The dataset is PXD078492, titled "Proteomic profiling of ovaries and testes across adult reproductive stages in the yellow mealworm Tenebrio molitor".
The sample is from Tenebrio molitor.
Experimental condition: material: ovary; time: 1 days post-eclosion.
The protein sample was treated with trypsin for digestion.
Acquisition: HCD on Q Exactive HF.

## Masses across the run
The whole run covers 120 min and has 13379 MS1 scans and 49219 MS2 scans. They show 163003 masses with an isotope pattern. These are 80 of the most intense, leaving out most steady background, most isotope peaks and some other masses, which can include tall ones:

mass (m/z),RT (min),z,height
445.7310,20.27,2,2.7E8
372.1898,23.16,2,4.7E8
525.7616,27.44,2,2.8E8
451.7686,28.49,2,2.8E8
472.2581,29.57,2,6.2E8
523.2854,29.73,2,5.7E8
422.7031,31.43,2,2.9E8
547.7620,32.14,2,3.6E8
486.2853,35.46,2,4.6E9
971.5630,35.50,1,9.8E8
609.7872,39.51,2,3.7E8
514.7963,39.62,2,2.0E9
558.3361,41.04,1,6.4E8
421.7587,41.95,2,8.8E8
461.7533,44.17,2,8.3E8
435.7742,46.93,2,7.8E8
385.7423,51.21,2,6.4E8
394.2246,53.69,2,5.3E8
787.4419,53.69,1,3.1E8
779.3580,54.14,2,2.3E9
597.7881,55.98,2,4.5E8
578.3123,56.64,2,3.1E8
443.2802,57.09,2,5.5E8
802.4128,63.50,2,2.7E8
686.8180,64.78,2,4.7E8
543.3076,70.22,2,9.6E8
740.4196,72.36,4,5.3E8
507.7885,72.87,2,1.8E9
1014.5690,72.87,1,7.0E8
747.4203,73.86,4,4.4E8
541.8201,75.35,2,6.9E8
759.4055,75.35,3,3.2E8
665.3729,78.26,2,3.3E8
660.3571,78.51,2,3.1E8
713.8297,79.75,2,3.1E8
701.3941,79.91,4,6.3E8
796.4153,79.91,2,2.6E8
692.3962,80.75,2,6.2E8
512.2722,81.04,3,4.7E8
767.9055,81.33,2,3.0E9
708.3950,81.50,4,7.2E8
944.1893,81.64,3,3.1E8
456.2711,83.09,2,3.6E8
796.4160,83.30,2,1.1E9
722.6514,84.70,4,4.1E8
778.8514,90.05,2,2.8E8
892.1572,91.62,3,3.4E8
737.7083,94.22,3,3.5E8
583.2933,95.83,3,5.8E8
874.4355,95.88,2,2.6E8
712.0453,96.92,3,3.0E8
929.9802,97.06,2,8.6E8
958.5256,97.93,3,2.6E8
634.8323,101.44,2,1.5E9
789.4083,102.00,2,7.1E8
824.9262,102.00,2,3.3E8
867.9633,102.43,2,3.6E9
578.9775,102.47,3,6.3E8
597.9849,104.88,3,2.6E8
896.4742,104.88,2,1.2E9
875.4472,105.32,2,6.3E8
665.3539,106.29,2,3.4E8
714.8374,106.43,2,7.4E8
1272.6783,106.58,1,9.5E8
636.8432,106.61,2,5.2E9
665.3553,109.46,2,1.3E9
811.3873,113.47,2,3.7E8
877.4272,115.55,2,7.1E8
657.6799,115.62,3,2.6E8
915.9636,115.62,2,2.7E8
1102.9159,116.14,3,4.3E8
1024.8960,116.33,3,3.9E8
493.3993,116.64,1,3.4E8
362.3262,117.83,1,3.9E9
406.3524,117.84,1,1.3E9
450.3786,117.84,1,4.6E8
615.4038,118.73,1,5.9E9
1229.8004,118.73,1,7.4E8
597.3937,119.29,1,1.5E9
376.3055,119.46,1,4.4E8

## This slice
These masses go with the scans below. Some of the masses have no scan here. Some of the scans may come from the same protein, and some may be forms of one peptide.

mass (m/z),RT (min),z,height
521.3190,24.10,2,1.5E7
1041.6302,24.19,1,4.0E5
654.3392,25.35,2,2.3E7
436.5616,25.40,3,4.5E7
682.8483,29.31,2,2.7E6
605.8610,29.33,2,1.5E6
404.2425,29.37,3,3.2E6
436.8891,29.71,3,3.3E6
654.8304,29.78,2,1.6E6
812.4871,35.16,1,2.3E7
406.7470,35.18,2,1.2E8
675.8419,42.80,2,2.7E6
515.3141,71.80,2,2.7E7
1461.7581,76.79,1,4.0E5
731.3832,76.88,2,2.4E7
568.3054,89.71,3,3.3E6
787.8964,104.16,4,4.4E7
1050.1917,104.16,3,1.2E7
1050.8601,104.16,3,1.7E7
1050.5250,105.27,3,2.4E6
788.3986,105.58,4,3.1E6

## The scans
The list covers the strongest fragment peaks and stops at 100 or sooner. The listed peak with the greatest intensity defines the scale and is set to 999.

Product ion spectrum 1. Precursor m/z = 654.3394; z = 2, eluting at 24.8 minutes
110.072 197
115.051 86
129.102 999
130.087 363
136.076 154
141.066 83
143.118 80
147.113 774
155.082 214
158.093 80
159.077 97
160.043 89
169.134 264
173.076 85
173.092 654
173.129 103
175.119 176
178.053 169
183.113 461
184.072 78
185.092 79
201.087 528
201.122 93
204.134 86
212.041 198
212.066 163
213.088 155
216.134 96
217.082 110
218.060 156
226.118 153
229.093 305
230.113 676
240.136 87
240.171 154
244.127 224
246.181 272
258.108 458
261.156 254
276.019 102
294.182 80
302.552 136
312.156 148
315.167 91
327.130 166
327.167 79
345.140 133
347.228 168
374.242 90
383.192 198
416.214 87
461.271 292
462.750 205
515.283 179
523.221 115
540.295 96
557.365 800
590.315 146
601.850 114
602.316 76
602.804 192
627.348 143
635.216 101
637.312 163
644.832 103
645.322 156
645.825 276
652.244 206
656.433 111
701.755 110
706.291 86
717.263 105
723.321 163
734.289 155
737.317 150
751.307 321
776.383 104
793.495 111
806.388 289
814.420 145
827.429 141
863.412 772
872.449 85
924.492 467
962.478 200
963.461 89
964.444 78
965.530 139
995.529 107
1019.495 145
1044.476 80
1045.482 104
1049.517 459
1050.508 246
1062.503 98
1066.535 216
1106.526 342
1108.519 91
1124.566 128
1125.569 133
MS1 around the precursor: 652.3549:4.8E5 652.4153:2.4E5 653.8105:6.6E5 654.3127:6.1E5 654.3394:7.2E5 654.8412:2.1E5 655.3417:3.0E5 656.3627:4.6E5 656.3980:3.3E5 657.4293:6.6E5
Putative IDs: {"NNNGDHVPLTVK": "99%"}
Ion assignments: 110.072: imm(H), 129.102: y1-H2O, 130.087: y1-NH3, 147.113: y1, 212.066: b2-NH3, 229.093: b2, 246.181: y2, 347.228: y3, 540.295: y10++, 557.365: y5, 635.216: b6-NH3, 645.825: parent-NH3++, 652.244: b6, 656.433: y6, 723.321: a7, 734.289: b7-NH3, 751.307: b7, 793.495: y7, 1044.476: b10-H2O, 1045.482: b10-H2O iso1, 1062.503: b10

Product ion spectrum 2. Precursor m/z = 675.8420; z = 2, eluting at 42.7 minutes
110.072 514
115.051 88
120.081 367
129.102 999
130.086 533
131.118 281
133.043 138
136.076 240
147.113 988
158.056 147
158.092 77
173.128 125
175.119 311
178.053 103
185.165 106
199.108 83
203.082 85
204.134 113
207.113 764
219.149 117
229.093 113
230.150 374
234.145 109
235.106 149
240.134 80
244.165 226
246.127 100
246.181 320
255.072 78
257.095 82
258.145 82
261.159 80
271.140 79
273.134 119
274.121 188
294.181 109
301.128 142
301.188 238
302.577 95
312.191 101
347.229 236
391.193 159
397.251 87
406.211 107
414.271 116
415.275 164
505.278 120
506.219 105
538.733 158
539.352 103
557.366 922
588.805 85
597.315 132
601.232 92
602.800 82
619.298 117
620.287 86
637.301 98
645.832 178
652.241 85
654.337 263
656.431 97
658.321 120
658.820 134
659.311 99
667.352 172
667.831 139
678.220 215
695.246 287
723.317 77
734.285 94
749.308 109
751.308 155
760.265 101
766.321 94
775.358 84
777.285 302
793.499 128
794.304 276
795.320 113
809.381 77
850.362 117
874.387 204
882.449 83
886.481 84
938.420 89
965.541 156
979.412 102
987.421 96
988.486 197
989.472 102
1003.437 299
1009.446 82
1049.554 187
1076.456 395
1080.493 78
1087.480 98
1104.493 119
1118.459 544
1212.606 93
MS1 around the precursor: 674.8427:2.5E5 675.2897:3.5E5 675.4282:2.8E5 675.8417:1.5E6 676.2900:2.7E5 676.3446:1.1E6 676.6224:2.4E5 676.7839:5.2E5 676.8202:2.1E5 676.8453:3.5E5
Relative to scan 1, the neutral mass is about 43.01 Da heavier. Shared peaks include that scan's y1, y2, y3, y5, y6 and y7. Shifted by that mass: scan 1's b6 to 695.246.
Putative IDs: {"[Carbamyl]-NNNGDHVPLTVK": "90%"}
Ion assignments: 110.072: imm(H), 129.102: y1-H2O, 130.086: y1-NH3, 147.113: y1, 158.056: b1, 246.181: y2, 255.072: b2-NH3, 294.181: PLT-H2O internal, 312.191: PLT internal, 347.229: y3, 397.251: y7++, 539.352: y5-H2O, 557.366: y5, 588.805: y11-NH3++, 597.315: y11++, 656.431: y6, 678.220: b6-NH3, 695.246: b6, 777.285: b7-NH3, 793.499: y7, 965.541: y9, 987.421: b9-NH3

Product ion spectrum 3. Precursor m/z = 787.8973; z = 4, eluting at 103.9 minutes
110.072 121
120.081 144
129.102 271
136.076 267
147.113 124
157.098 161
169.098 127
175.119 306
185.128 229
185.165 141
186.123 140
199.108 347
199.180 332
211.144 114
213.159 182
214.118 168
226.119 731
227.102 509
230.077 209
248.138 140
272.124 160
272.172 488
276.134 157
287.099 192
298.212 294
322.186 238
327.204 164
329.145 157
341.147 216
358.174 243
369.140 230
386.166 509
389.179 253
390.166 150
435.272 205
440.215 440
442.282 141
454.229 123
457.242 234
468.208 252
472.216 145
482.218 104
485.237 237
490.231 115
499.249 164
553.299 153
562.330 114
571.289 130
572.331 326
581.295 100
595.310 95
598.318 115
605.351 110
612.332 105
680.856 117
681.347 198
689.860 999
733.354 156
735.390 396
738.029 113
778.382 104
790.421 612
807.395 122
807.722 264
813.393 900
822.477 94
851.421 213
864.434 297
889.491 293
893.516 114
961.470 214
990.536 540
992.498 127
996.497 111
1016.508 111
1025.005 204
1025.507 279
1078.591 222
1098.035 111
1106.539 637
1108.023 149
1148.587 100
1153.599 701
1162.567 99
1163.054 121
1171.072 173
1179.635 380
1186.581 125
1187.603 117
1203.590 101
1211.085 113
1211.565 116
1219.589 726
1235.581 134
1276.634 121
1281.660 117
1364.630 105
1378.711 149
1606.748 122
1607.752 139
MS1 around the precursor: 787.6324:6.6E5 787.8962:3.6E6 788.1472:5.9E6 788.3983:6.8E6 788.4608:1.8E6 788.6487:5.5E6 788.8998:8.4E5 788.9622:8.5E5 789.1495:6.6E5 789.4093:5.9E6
Putative IDs: {"VGDNVLLPEYGGTKVELEENQEYHLFR": "99%"}
Ion assignments: 110.072: imm(H), 120.081: imm(F), 129.102: a2, 136.076: imm(Y), 157.098: b2, 175.119: y1, 272.124: b3, 287.099: GDN internal, 322.186: y2, 327.204: NVL internal, 329.145: DNV internal, 358.174: a4, 369.140: b4-NH3, 386.166: b4, 390.166: PEY internal, 435.272: y3, 457.242: a5, 468.208: b5-NH3, 485.237: b5, 572.331: y4, 581.295: b6-NH3, 598.318: b6, 735.390: y5, 738.029: y18+++, 813.393: y20+++, 864.434: y6, 992.498: y7, 996.497: y16++, 1025.005: y17++, 1025.507: y17++ iso1, 1098.035: y18-NH3++, 1106.539: y8, 1171.072: y19++, 1211.085: y20-NH3++, 1219.589: y20++, 1235.581: y9, 1364.630: y10, 1606.748: y12, 1607.752: y12 iso1

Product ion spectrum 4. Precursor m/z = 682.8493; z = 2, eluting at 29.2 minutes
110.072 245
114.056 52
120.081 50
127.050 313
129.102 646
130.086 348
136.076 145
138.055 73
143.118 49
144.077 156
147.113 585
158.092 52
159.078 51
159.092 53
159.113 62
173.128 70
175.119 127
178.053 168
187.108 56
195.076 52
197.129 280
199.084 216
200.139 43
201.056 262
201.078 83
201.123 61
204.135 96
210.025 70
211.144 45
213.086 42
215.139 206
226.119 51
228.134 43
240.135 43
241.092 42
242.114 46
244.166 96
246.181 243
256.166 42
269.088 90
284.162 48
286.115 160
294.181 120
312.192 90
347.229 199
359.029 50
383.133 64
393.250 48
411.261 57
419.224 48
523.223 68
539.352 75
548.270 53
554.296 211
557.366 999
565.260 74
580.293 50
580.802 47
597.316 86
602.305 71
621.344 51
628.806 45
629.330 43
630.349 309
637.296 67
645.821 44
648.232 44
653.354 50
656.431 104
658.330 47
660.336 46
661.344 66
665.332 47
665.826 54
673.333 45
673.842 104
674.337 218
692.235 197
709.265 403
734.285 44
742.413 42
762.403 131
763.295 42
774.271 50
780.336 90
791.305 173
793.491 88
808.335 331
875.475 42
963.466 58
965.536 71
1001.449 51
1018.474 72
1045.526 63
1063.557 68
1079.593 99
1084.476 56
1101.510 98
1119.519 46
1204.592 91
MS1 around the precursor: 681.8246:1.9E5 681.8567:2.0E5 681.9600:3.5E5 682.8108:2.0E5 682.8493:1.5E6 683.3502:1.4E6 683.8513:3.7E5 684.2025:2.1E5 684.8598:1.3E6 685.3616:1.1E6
Against scan 1, the neutral mass is about 57.02 Da heavier. Recurring here: scan 1's y1, y2, y3, y5, y6 and y7. Moved by the same mass: scan 1's b2 to 286.115, b6 to 709.265, b7 to 808.335, b10 to 1119.519.
Putative IDs: {"[Carbamidomethyl]-NNNGDHVPLTVK": "75%", "something unlisted": "25%"}
Ion assignments: 110.072: imm(H), 129.102: y1-H2O, 130.086: y1-NH3, 144.077: a1, 147.113: y1, 173.128: TV-CO internal, 197.129: VP internal, 201.123: TV internal, 211.144: PL internal, 215.139: LT internal, 246.181: y2, 269.088: b2-NH3, 286.115: b2, 294.181: PLT-H2O internal, 312.192: PLT internal, 347.229: y3, 383.133: b3-NH3, 411.261: VPLT internal, 539.352: y5-H2O, 557.366: y5, 597.316: y11++, 656.431: y6, 673.842: parent-H2O++, 674.337: parent-NH3++, 692.235: b6-NH3, 709.265: b6, 780.336: a7, 791.305: b7-NH3, 793.491: y7, 808.335: b7, 965.536: y9, 1001.449: b9-NH3, 1018.474: b9, 1079.593: y10, 1101.510: b10-H2O, 1119.519: b10

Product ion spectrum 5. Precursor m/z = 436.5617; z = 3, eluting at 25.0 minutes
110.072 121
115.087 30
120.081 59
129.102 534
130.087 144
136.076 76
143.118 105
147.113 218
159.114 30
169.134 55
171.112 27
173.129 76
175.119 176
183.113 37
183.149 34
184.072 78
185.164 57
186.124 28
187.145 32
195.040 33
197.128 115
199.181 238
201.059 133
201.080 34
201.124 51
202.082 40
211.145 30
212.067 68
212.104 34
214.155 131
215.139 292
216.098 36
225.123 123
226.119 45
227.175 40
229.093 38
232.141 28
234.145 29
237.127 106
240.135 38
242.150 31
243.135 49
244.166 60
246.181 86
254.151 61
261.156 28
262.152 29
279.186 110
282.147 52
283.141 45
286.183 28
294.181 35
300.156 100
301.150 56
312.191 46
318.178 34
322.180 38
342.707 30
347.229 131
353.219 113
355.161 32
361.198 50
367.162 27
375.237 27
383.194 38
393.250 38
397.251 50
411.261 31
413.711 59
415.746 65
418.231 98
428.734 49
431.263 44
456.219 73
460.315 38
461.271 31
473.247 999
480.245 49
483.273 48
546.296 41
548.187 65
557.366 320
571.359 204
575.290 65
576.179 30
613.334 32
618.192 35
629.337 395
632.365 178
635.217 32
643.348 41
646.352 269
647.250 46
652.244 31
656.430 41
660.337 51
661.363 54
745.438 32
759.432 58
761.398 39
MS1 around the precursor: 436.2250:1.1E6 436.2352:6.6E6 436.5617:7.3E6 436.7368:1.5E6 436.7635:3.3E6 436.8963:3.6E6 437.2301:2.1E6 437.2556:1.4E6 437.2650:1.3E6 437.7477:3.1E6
Same neutral mass as scan 1, in a different charge state and at about the same time. Recurring here: that scan's b2, b6, y1, y2, y3, y5 and y6.
Putative IDs: {"NNNGDHVPLTVK": "99%"}
Ion assignments: 110.072: imm(H), 129.102: y1-H2O, 130.087: y1-NH3, 147.113: y1, 212.067: b2-NH3, 229.093: b2, 246.181: y2, 279.186: y5++, 347.229: y3, 397.251: y7++, 460.315: y4, 483.273: y9++, 557.366: y5, 635.217: b6-NH3, 652.244: b6, 656.430: y6

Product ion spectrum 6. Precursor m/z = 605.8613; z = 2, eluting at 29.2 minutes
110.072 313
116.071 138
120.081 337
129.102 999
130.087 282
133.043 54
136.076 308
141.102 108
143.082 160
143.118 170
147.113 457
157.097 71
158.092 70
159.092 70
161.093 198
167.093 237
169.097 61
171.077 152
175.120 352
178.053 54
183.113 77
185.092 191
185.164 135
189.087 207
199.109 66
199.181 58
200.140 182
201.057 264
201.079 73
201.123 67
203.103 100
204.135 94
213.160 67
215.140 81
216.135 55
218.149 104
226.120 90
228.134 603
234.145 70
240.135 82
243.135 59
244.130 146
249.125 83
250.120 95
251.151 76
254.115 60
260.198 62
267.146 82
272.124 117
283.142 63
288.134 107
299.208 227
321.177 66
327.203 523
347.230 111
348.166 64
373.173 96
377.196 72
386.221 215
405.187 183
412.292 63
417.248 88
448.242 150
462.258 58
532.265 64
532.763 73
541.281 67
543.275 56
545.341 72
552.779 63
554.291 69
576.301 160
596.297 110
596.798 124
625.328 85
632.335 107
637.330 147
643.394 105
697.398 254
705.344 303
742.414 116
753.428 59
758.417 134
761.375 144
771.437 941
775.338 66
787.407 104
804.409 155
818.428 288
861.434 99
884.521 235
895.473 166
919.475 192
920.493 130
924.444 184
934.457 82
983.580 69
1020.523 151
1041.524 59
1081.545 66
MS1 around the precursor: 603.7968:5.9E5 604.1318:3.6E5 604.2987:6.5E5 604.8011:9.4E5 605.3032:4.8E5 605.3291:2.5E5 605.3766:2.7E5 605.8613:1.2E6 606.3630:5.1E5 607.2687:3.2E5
Putative IDs: {"GGIVIPEKAQAK": "99%"}
Ion assignments: 129.102: y1-H2O, 130.087: y1-NH3, 147.113: y1, 200.140: a3, 201.123: y2-NH3, 218.149: y2, 228.134: b3, 299.208: a4, 327.203: b4, 386.221: y7++, 417.248: y4, 545.341: y5, 554.291: PEKAQ internal, 625.328: PEKAQA internal, 753.428: y7-H2O, 771.437: y7, 884.521: y8

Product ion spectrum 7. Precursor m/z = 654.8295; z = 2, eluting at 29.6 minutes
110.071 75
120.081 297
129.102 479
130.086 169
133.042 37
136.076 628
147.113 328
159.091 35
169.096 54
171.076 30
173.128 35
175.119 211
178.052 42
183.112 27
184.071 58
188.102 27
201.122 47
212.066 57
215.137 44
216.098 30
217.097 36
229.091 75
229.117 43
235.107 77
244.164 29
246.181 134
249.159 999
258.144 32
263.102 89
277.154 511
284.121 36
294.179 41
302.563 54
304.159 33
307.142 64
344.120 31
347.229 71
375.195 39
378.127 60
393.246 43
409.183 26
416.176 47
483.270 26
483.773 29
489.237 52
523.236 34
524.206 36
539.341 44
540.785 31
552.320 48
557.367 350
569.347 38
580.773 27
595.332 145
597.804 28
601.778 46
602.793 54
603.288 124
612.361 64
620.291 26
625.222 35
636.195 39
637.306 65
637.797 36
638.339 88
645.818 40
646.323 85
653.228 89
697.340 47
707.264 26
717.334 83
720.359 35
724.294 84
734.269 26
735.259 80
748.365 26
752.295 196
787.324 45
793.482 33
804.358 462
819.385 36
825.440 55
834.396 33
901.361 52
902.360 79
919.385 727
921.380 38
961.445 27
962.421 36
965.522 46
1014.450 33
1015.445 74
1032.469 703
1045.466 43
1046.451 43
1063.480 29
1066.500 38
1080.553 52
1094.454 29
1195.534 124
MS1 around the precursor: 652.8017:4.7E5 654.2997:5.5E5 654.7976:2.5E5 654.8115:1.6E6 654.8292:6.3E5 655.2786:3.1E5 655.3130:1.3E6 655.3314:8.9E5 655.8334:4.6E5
Relative to scan 1, this peptide measures about 0.98 Da heavier. Shared peaks include that scan's b2, y1, y2, y3, y5 and y7. Shifted by that mass, divided by the ion's charge: scan 1's b6 to 653.228, b7 to 752.295, b10 to 1063.480, y10++ to 540.785.
Putative IDs: {"NNN[Deamidated]GDHVPLTVK": "99%"}
Ion assignments: 110.071: imm(H), 129.102: y1-H2O, 130.086: y1-NH3, 147.113: y1, 212.066: b2-NH3, 229.091: b2, 246.181: y2, 344.120: b3, 347.229: y3, 409.183: GDHV internal, 416.176: b8-H2O++, 483.270: y9++, 483.773: y9++ iso1, 523.236: b10-H2O++, 540.785: y10++, 557.367: y5, 597.804: y11++, 636.195: b6-NH3, 645.818: parent-H2O++, 646.323: parent-NH3++, 653.228: b6, 735.259: b7-NH3, 752.295: b7, 793.482: y7, 962.421: b9, 1045.466: b10-H2O, 1046.451: b10-NH3, 1063.480: b10, 1080.553: y10

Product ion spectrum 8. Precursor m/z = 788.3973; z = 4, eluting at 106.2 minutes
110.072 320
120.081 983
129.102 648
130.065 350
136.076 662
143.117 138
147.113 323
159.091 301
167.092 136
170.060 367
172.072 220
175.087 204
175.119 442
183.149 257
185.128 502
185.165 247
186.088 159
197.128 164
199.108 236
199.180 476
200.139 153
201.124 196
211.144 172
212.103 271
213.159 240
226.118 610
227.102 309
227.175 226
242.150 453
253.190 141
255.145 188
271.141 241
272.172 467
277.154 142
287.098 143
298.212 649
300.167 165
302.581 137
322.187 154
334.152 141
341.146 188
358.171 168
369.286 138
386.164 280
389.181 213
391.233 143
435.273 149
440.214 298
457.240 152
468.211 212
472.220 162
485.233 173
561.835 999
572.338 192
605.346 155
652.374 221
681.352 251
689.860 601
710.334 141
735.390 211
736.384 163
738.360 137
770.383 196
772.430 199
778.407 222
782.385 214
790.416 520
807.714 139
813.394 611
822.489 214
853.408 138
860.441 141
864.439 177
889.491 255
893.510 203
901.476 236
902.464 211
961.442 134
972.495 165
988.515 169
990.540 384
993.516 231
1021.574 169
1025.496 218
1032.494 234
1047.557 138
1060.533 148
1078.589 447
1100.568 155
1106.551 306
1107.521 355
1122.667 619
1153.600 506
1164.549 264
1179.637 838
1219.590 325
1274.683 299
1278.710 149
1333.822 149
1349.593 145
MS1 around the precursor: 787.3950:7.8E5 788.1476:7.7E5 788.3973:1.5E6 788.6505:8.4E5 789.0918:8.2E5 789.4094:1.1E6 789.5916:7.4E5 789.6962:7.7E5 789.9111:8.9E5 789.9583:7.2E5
Putative IDs: {"VGDNVLLPEYGGTKVELEENQEYHLFR with an M+2 precursor": "90%"}
Ion assignments: 110.072: imm(H), 120.081: imm(F), 129.102: a2, 136.076: imm(Y), 175.119: y1, 287.098: GDN internal, 322.187: y2, 358.171: a4, 386.164: b4, 435.273: y3, 457.240: a5, 468.211: b5-NH3, 485.233: b5, 572.338: y4, 735.390: y5, 813.394: y20+++, 853.408: y13++, 864.439: y6, 1100.568: b10, 1106.551: y8, 1219.590: y20++

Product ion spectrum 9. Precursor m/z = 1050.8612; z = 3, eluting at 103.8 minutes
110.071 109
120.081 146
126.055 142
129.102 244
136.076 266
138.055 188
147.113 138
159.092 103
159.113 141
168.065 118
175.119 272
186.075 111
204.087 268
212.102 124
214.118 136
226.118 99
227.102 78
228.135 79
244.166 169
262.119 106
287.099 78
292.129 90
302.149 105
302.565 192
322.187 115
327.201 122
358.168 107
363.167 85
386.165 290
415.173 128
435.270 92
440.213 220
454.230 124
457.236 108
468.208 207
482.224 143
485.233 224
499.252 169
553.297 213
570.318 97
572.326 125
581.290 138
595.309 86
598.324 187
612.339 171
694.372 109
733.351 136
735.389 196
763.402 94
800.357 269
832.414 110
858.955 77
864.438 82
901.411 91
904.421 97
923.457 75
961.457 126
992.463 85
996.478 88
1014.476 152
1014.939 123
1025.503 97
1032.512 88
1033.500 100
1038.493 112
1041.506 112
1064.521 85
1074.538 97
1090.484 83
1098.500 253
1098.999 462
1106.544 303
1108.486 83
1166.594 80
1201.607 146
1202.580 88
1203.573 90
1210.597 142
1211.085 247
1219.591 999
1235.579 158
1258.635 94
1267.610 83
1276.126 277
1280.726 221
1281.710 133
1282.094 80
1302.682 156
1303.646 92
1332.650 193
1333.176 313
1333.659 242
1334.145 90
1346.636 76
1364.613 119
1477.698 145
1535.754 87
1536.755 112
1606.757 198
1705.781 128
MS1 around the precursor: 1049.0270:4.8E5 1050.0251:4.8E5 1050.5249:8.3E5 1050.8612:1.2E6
Putative IDs: {"VGDNVLLPEYGGTKVELEENQEYHLFR with an M+2 precursor": "99%"}
Ion assignments: 110.071: imm(H), 120.081: imm(F), 129.102: a2, 136.076: imm(Y), 175.119: y1, 287.099: GDN internal, 322.187: y2, 327.201: NVL internal, 386.165: b4, 435.270: y3, 457.236: a5, 468.208: b5-NH3, 485.233: b5, 572.326: y4, 581.290: b6-NH3, 598.324: b6, 694.372: b7-NH3, 735.389: y5, 763.402: b15-NH3++, 864.438: y6, 996.478: y16++, 1106.544: y8, 1210.597: y20-H2O++, 1211.085: y20-NH3++, 1219.591: y20++, 1235.579: y9, 1267.610: y21-NH3++, 1276.126: y21++, 1332.650: y22++, 1346.636: y10-H2O, 1364.613: y10, 1477.698: y11, 1606.757: y12

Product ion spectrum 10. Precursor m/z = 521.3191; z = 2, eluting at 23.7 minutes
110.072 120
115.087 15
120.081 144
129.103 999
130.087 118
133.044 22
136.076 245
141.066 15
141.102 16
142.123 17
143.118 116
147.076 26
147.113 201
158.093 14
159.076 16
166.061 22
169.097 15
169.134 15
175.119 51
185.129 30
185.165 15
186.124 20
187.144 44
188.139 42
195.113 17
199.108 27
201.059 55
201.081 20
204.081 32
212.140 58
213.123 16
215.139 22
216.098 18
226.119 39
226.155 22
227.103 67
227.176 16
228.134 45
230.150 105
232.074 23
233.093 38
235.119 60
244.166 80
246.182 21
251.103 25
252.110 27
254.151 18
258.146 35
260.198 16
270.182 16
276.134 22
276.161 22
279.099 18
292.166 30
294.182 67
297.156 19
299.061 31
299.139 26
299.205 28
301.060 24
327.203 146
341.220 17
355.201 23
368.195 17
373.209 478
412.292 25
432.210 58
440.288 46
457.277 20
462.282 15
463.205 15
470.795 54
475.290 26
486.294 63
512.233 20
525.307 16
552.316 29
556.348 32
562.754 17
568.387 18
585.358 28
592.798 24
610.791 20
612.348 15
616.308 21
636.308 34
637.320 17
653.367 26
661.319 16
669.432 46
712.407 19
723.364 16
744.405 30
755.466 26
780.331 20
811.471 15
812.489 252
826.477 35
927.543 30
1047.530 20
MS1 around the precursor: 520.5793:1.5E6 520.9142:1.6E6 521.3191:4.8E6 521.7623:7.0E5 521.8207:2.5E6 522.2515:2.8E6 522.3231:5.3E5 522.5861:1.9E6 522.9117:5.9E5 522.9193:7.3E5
Putative IDs: {"TKGGIVIPEK": "99%"}
Ion assignments: 129.103: y1-H2O, 130.087: y1-NH3, 147.113: y1, 212.140: b2-H2O, 213.123: b2-NH3, 228.134: GGI internal, 230.150: b2, 258.146: y2-H2O, 270.182: GIV internal, 327.203: GGIV internal, 355.201: y3-H2O, 373.209: y3, 457.277: b5, 462.282: y9-NH3++, 470.795: y9++, 486.294: y4, 556.348: b6, 585.358: y5, 669.432: b7, 755.466: y7, 812.489: y8

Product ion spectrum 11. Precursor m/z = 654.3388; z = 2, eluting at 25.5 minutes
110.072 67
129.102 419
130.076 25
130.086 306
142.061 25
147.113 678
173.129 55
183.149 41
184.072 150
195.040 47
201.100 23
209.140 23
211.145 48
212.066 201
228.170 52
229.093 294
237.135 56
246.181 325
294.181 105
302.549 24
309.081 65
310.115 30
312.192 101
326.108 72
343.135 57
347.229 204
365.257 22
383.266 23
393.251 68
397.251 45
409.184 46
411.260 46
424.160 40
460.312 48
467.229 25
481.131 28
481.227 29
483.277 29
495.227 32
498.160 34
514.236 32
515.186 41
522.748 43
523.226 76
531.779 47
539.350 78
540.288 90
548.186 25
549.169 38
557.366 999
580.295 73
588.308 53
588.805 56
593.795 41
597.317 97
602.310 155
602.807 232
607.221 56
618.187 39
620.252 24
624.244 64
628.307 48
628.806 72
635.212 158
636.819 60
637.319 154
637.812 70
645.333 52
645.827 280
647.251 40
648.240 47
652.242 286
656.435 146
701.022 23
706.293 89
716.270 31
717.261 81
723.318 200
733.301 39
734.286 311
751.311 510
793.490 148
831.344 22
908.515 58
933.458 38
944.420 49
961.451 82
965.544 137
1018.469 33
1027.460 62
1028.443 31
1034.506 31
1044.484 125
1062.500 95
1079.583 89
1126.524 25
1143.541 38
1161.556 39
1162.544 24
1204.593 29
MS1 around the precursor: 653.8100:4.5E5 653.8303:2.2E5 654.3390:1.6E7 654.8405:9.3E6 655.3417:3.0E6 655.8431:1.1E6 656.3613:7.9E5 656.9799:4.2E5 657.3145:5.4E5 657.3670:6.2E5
Same neutral mass as scan 5, at another charge. The peaks in common include scan 5's y1, y2, y3, y4, y5, y6, y7++ and y9++.
Putative IDs: {"NNNGDHVPLTVK": "99%"}
Ion assignments: 110.072: imm(H), 129.102: y1-H2O, 130.086: y1-NH3, 147.113: y1, 183.149: PL-CO internal, 201.100: a2, 209.140: HV-CO internal, 211.145: PL internal, 212.066: b2-NH3, 228.170: y2-H2O, 229.093: b2, 237.135: HV internal, 246.181: y2, 294.181: PLT-H2O internal, 310.115: GDH internal, 312.192: PLT internal, 326.108: b3-NH3, 343.135: b3, 347.229: y3, 397.251: y7++, 409.184: GDHV internal, 411.260: VPLT internal, 424.160: NGDH internal, 460.312: y4, 481.227: b9++, 483.277: y9++, 498.160: b5-NH3, 515.186: b5, 522.748: b10-H2O++, 531.779: y10-NH3++, 539.350: y5-H2O, 540.288: y10++, 557.366: y5, 588.308: y11-H2O++, 588.805: y11-NH3++, 597.317: y11++, 624.244: a6, 635.212: b6-NH3, 645.333: parent-H2O++, 645.827: parent-NH3++, 652.242: b6, 656.435: y6, 723.318: a7, 733.301: b7-H2O, 734.286: b7-NH3, 751.311: b7, 793.490: y7, 831.344: b8-NH3, 908.515: y8, 933.458: a9, 944.420: b9-NH3, 961.451: b9, 965.544: y9, 1034.506: a10, 1044.484: b10-H2O, 1062.500: b10, 1079.583: y10, 1143.541: b11-H2O, 1161.556: b11

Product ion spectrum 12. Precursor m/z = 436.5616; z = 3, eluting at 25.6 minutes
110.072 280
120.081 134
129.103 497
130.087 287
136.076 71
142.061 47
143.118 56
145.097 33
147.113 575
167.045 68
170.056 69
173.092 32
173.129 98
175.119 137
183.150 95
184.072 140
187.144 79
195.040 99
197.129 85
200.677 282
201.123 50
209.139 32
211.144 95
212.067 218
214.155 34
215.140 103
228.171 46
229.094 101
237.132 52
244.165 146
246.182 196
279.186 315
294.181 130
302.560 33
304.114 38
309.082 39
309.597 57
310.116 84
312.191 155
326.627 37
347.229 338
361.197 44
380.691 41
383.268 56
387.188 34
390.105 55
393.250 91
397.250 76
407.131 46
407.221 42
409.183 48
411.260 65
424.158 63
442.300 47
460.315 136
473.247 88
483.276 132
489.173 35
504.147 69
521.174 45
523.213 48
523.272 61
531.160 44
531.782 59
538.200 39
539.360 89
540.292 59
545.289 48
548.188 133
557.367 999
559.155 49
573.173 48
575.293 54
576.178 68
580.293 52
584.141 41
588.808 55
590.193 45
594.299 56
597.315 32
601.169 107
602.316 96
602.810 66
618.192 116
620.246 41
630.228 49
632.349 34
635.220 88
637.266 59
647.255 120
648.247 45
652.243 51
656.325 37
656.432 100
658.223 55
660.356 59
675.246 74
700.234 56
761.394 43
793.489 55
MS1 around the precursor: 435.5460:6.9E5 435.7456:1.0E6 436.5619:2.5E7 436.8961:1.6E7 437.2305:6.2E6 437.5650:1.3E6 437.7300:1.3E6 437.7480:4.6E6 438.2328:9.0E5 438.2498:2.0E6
The same neutral mass as scan 11, at another charge and at about the same time. Shared peaks include scan 11's y4, y5, y6, y7, y7++, y9++, y10++ and y11++.
Putative IDs: {"NNNGDHVPLTVK": "99%"}
Ion assignments: 110.072: imm(H), 129.103: y1-H2O, 130.087: y1-NH3, 147.113: y1, 173.129: TV-CO internal, 183.150: PL-CO internal, 187.144: LT-CO internal, 197.129: VP internal, 201.123: TV internal, 211.144: PL internal, 212.067: b2-NH3, 215.140: LT internal, 228.171: y2-H2O, 229.094: b2, 246.182: y2, 279.186: y5++, 294.181: PLT-H2O internal, 310.116: GDH internal, 312.191: PLT internal, 326.627: b6++, 347.229: y3, 397.250: y7++, 409.183: GDHV internal, 411.260: VPLT internal, 424.158: NGDH internal, 442.300: y4-H2O, 460.315: y4, 483.276: y9++, 531.782: y10-NH3++, 539.360: y5-H2O, 540.292: y10++, 557.367: y5, 588.808: y11-NH3++, 597.315: y11++, 635.220: b6-NH3, 652.243: b6, 656.432: y6, 793.489: y7

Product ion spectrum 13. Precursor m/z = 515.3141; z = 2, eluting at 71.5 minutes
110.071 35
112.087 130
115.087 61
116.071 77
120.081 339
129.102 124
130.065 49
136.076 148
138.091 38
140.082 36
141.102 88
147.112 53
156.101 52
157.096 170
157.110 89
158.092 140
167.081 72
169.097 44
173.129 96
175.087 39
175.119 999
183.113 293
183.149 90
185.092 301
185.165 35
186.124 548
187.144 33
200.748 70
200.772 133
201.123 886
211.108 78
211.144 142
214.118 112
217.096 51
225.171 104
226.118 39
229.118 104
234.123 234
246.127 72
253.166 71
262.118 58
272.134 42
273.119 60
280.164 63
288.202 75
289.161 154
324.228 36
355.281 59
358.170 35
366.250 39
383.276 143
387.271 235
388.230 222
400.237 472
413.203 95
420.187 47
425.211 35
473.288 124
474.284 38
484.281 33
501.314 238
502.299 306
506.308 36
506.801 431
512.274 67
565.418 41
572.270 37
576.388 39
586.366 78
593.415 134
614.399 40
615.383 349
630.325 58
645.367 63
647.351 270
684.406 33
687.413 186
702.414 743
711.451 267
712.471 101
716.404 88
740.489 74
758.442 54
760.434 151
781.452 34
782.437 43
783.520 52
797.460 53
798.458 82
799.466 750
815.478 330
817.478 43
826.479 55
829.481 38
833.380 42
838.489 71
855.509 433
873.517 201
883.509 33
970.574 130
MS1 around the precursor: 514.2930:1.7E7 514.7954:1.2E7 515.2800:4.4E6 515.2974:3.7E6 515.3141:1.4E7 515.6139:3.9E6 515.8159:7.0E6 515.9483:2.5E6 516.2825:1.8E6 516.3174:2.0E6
Putative IDs: {"RLIPLFDR": "99%"}
Ion assignments: 112.087: imm(R-NH3), 120.081: imm(F), 158.092: y1-NH3, 175.119: y1, 253.166: b2-NH3, 272.134: y2-H2O, 273.119: y2-NH3, 288.202: b5-H2O++, 324.228: LIP internal, 355.281: a3, 366.250: b3-NH3, 383.276: b3, 420.187: y3-NH3, 506.308: parent-H2O++, 506.801: parent-NH3++, 565.418: a5, 576.388: b5-NH3, 593.415: b5, 630.325: y5-NH3, 647.351: y5, 740.489: b6, 760.434: y6, 838.489: b7-NH3, 855.509: b7, 873.517: y7

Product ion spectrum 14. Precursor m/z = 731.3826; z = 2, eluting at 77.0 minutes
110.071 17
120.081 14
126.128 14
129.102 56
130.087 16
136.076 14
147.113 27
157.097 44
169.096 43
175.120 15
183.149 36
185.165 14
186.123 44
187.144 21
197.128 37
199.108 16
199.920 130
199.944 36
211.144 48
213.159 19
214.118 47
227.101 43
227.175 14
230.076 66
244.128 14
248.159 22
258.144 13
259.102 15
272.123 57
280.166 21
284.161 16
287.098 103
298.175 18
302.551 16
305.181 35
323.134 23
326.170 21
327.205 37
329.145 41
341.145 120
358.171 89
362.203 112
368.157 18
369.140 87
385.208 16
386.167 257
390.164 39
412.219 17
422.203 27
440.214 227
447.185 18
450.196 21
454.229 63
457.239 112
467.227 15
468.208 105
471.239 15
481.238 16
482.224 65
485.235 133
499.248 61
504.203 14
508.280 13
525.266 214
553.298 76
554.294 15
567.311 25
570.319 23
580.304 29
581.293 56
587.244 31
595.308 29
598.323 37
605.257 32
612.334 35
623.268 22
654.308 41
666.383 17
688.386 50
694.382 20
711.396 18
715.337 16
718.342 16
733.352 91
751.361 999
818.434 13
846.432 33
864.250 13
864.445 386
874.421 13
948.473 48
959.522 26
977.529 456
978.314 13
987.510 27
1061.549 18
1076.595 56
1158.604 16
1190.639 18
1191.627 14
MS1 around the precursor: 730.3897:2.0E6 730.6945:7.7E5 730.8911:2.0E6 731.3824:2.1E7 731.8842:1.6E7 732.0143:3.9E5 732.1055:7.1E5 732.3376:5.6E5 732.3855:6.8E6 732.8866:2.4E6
Against scan 3, this peptide measures about 1686.81 Da lighter. Shared peaks include that scan's b2, b3, b4, b5 and b6.
Putative IDs: {"VGDNVLLPEYGGTK": "99%"}
Ion assignments: 129.102: a2, 130.087: y1-NH3, 136.076: imm(Y), 147.113: y1, 157.097: b2, 183.149: LP-CO internal, 185.165: VL-CO internal, 186.123: NV-CO internal, 199.108: PE-CO internal, 211.144: LP internal, 213.159: VL internal, 214.118: NV internal, 227.101: PE internal, 227.175: LL internal, 230.076: DN internal, 244.128: a3, 248.159: y2, 272.123: b3, 287.098: GDN internal, 305.181: y3, 327.205: NVL internal, 329.145: DNV internal, 358.171: a4, 362.203: y4, 368.157: b4-H2O, 369.140: b4-NH3, 386.167: b4, 390.164: PEY internal, 447.185: PEYG internal, 457.239: a5, 467.227: b5-H2O, 468.208: b5-NH3, 485.235: b5, 525.266: y5, 570.319: a6, 580.304: b6-H2O, 581.293: b6-NH3, 598.323: b6, 605.257: PEYGGT internal, 654.308: y6, 694.382: b7-NH3, 711.396: b7, 733.352: y7-H2O, 751.361: y7, 846.432: y8-H2O, 864.445: y8, 959.522: y9-H2O, 977.529: y9, 1076.595: y10, 1190.639: y11

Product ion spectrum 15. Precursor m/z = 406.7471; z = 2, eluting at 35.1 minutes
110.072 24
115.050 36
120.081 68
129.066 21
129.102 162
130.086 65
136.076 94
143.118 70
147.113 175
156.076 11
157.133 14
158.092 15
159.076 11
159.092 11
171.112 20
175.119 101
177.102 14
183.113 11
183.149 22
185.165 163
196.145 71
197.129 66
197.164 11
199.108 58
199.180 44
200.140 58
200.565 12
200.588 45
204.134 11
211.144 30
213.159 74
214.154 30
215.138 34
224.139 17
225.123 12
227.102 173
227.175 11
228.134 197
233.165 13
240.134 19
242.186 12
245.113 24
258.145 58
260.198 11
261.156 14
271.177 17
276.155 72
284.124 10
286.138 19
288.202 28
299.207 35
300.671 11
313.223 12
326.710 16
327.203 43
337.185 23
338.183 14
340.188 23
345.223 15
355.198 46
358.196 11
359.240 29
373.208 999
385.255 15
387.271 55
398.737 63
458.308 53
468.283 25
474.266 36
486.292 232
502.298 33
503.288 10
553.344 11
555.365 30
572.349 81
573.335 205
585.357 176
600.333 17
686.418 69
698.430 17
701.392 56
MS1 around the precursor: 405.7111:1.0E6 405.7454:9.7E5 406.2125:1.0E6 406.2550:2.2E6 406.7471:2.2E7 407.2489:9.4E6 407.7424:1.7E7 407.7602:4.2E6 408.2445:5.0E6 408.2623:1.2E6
Against scan 10, the neutral mass is about 229.14 Da lighter. Recurring here: scan 10's y1, y3, y4 and y5. Shifted by that mass: that scan's b5 to 228.134 (b3 here), b6 to 327.203 (b4 here).
Putative IDs: {"GGIVIPEK": "99%"}
Ion assignments: 115.050: b2, 129.102: y1-H2O, 130.086: y1-NH3, 143.118: GI-CO internal, 147.113: y1, 171.112: GI internal, 183.149: IP-CO internal, 185.165: IV-CO internal, 199.108: PE-CO internal, 200.140: a3, 211.144: IP internal, 213.159: IV internal, 227.102: PE internal, 228.134: b3, 258.145: y2-H2O, 276.155: y2, 299.207: a4, 327.203: b4, 340.188: IPE internal, 355.198: y3-H2O, 373.208: y3, 468.283: y4-H2O, 486.292: y4, 585.357: y5

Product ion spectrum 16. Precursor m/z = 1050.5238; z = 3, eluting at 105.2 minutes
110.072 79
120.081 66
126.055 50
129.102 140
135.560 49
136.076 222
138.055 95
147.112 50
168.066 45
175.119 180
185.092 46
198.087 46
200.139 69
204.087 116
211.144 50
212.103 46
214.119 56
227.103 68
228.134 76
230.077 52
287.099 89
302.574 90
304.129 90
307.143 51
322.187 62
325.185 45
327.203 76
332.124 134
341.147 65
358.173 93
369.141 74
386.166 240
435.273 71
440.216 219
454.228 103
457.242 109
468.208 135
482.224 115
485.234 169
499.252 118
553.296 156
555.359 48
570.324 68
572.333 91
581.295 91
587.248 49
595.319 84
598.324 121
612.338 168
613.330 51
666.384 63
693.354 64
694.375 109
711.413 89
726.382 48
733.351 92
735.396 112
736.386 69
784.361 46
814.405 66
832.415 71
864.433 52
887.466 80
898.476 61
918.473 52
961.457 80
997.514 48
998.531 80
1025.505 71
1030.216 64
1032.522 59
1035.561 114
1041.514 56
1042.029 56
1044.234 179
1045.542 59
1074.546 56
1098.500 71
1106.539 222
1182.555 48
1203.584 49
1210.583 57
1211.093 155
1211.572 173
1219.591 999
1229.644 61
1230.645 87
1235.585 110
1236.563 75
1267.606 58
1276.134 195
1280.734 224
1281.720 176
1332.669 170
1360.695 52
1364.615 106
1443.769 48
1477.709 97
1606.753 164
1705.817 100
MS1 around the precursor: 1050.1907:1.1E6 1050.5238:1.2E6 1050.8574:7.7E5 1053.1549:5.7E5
Putative IDs: {"VGDNVLLPEYGGTKVELEENQEYHLFR with an M+1 precursor": "99%"}
Ion assignments: 110.072: imm(H), 120.081: imm(F), 129.102: a2, 136.076: imm(Y), 175.119: y1, 211.144: LP internal, 214.119: NV internal, 227.103: PE internal, 230.077: DN internal, 287.099: GDN internal, 322.187: y2, 327.203: NVL internal, 358.173: a4, 369.141: b4-NH3, 386.166: b4, 435.273: y3, 457.242: a5, 468.208: b5-NH3, 485.234: b5, 570.324: a6, 572.333: y4, 581.295: b6-NH3, 598.324: b6, 694.375: b7-NH3, 711.413: b7, 735.396: y5, 864.433: y6, 1106.539: y8, 1210.583: y20-H2O++, 1211.093: y20-NH3++, 1219.591: y20++, 1235.585: y9, 1267.606: y21-NH3++, 1276.134: y21++, 1332.669: y22++, 1364.615: y10, 1443.769: b14, 1477.709: y11, 1606.753: y12, 1705.817: y13

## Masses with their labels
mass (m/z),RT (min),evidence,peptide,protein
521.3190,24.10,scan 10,TKGGIVIPEK,"10 kDa heat shock protein, mitochondrial (A0A8J6HKD6)"
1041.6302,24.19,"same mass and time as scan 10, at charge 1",TKGGIVIPEK,"10 kDa heat shock protein, mitochondrial (A0A8J6HKD6)"
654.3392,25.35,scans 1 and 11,NNNGDHVPLTVK,"10 kDa heat shock protein, mitochondrial (A0A8J6HKD6)"
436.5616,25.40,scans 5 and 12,NNNGDHVPLTVK,"10 kDa heat shock protein, mitochondrial (A0A8J6HKD6)"
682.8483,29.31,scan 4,[Carbamidomethyl]-NNNGDHVPLTVK (uncertain),"10 kDa heat shock protein, mitochondrial (A0A8J6HKD6), if the peptide is right"
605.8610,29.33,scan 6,GGIVIPEKAQAK,"10 kDa heat shock protein, mitochondrial (A0A8J6HKD6)"
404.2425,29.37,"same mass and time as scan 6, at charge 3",GGIVIPEKAQAK,"10 kDa heat shock protein, mitochondrial (A0A8J6HKD6)"
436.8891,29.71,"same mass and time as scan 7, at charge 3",NNN[Deamidated]GDHVPLTVK,"10 kDa heat shock protein, mitochondrial (A0A8J6HKD6)"
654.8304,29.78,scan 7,NNN[Deamidated]GDHVPLTVK,"10 kDa heat shock protein, mitochondrial (A0A8J6HKD6)"
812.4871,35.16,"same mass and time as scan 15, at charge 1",GGIVIPEK,"10 kDa heat shock protein, mitochondrial (A0A8J6HKD6)"
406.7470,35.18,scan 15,GGIVIPEK,"10 kDa heat shock protein, mitochondrial (A0A8J6HKD6)"
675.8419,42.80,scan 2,[Carbamyl]-NNNGDHVPLTVK,"10 kDa heat shock protein, mitochondrial (A0A8J6HKD6)"
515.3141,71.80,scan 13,RLIPLFDR,"10 kDa heat shock protein, mitochondrial (A0A8J6HKD6)"
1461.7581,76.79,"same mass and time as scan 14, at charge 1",VGDNVLLPEYGGTK,"10 kDa heat shock protein, mitochondrial (A0A8J6HKD6)"
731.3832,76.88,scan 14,VGDNVLLPEYGGTK,"10 kDa heat shock protein, mitochondrial (A0A8J6HKD6)"
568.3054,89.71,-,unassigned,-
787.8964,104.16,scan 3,VGDNVLLPEYGGTKVELEENQEYHLFR,"10 kDa heat shock protein, mitochondrial (A0A8J6HKD6)"
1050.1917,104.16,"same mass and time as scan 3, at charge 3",VGDNVLLPEYGGTKVELEENQEYHLFR,"10 kDa heat shock protein, mitochondrial (A0A8J6HKD6)"
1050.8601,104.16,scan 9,VGDNVLLPEYGGTKVELEENQEYHLFR with an M+2 precursor,"10 kDa heat shock protein, mitochondrial (A0A8J6HKD6)"
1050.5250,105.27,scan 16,VGDNVLLPEYGGTKVELEENQEYHLFR with an M+1 precursor,"10 kDa heat shock protein, mitochondrial (A0A8J6HKD6)"
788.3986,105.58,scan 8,VGDNVLLPEYGGTKVELEENQEYHLFR with an M+2 precursor,"10 kDa heat shock protein, mitochondrial (A0A8J6HKD6)"

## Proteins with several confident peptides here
- Scans 1, 2, 3, 5, 6, 7, 8, 9, 10, 11, 12, 13, 14, 15 and 16: 7 peptides of 10 kDa heat shock protein, mitochondrial (GEV33_006505, A0A8J6HKD6). These scans cover residues 7-14, 26-39 and 54-92 of its 182 residues. Scan 4 may belong here too.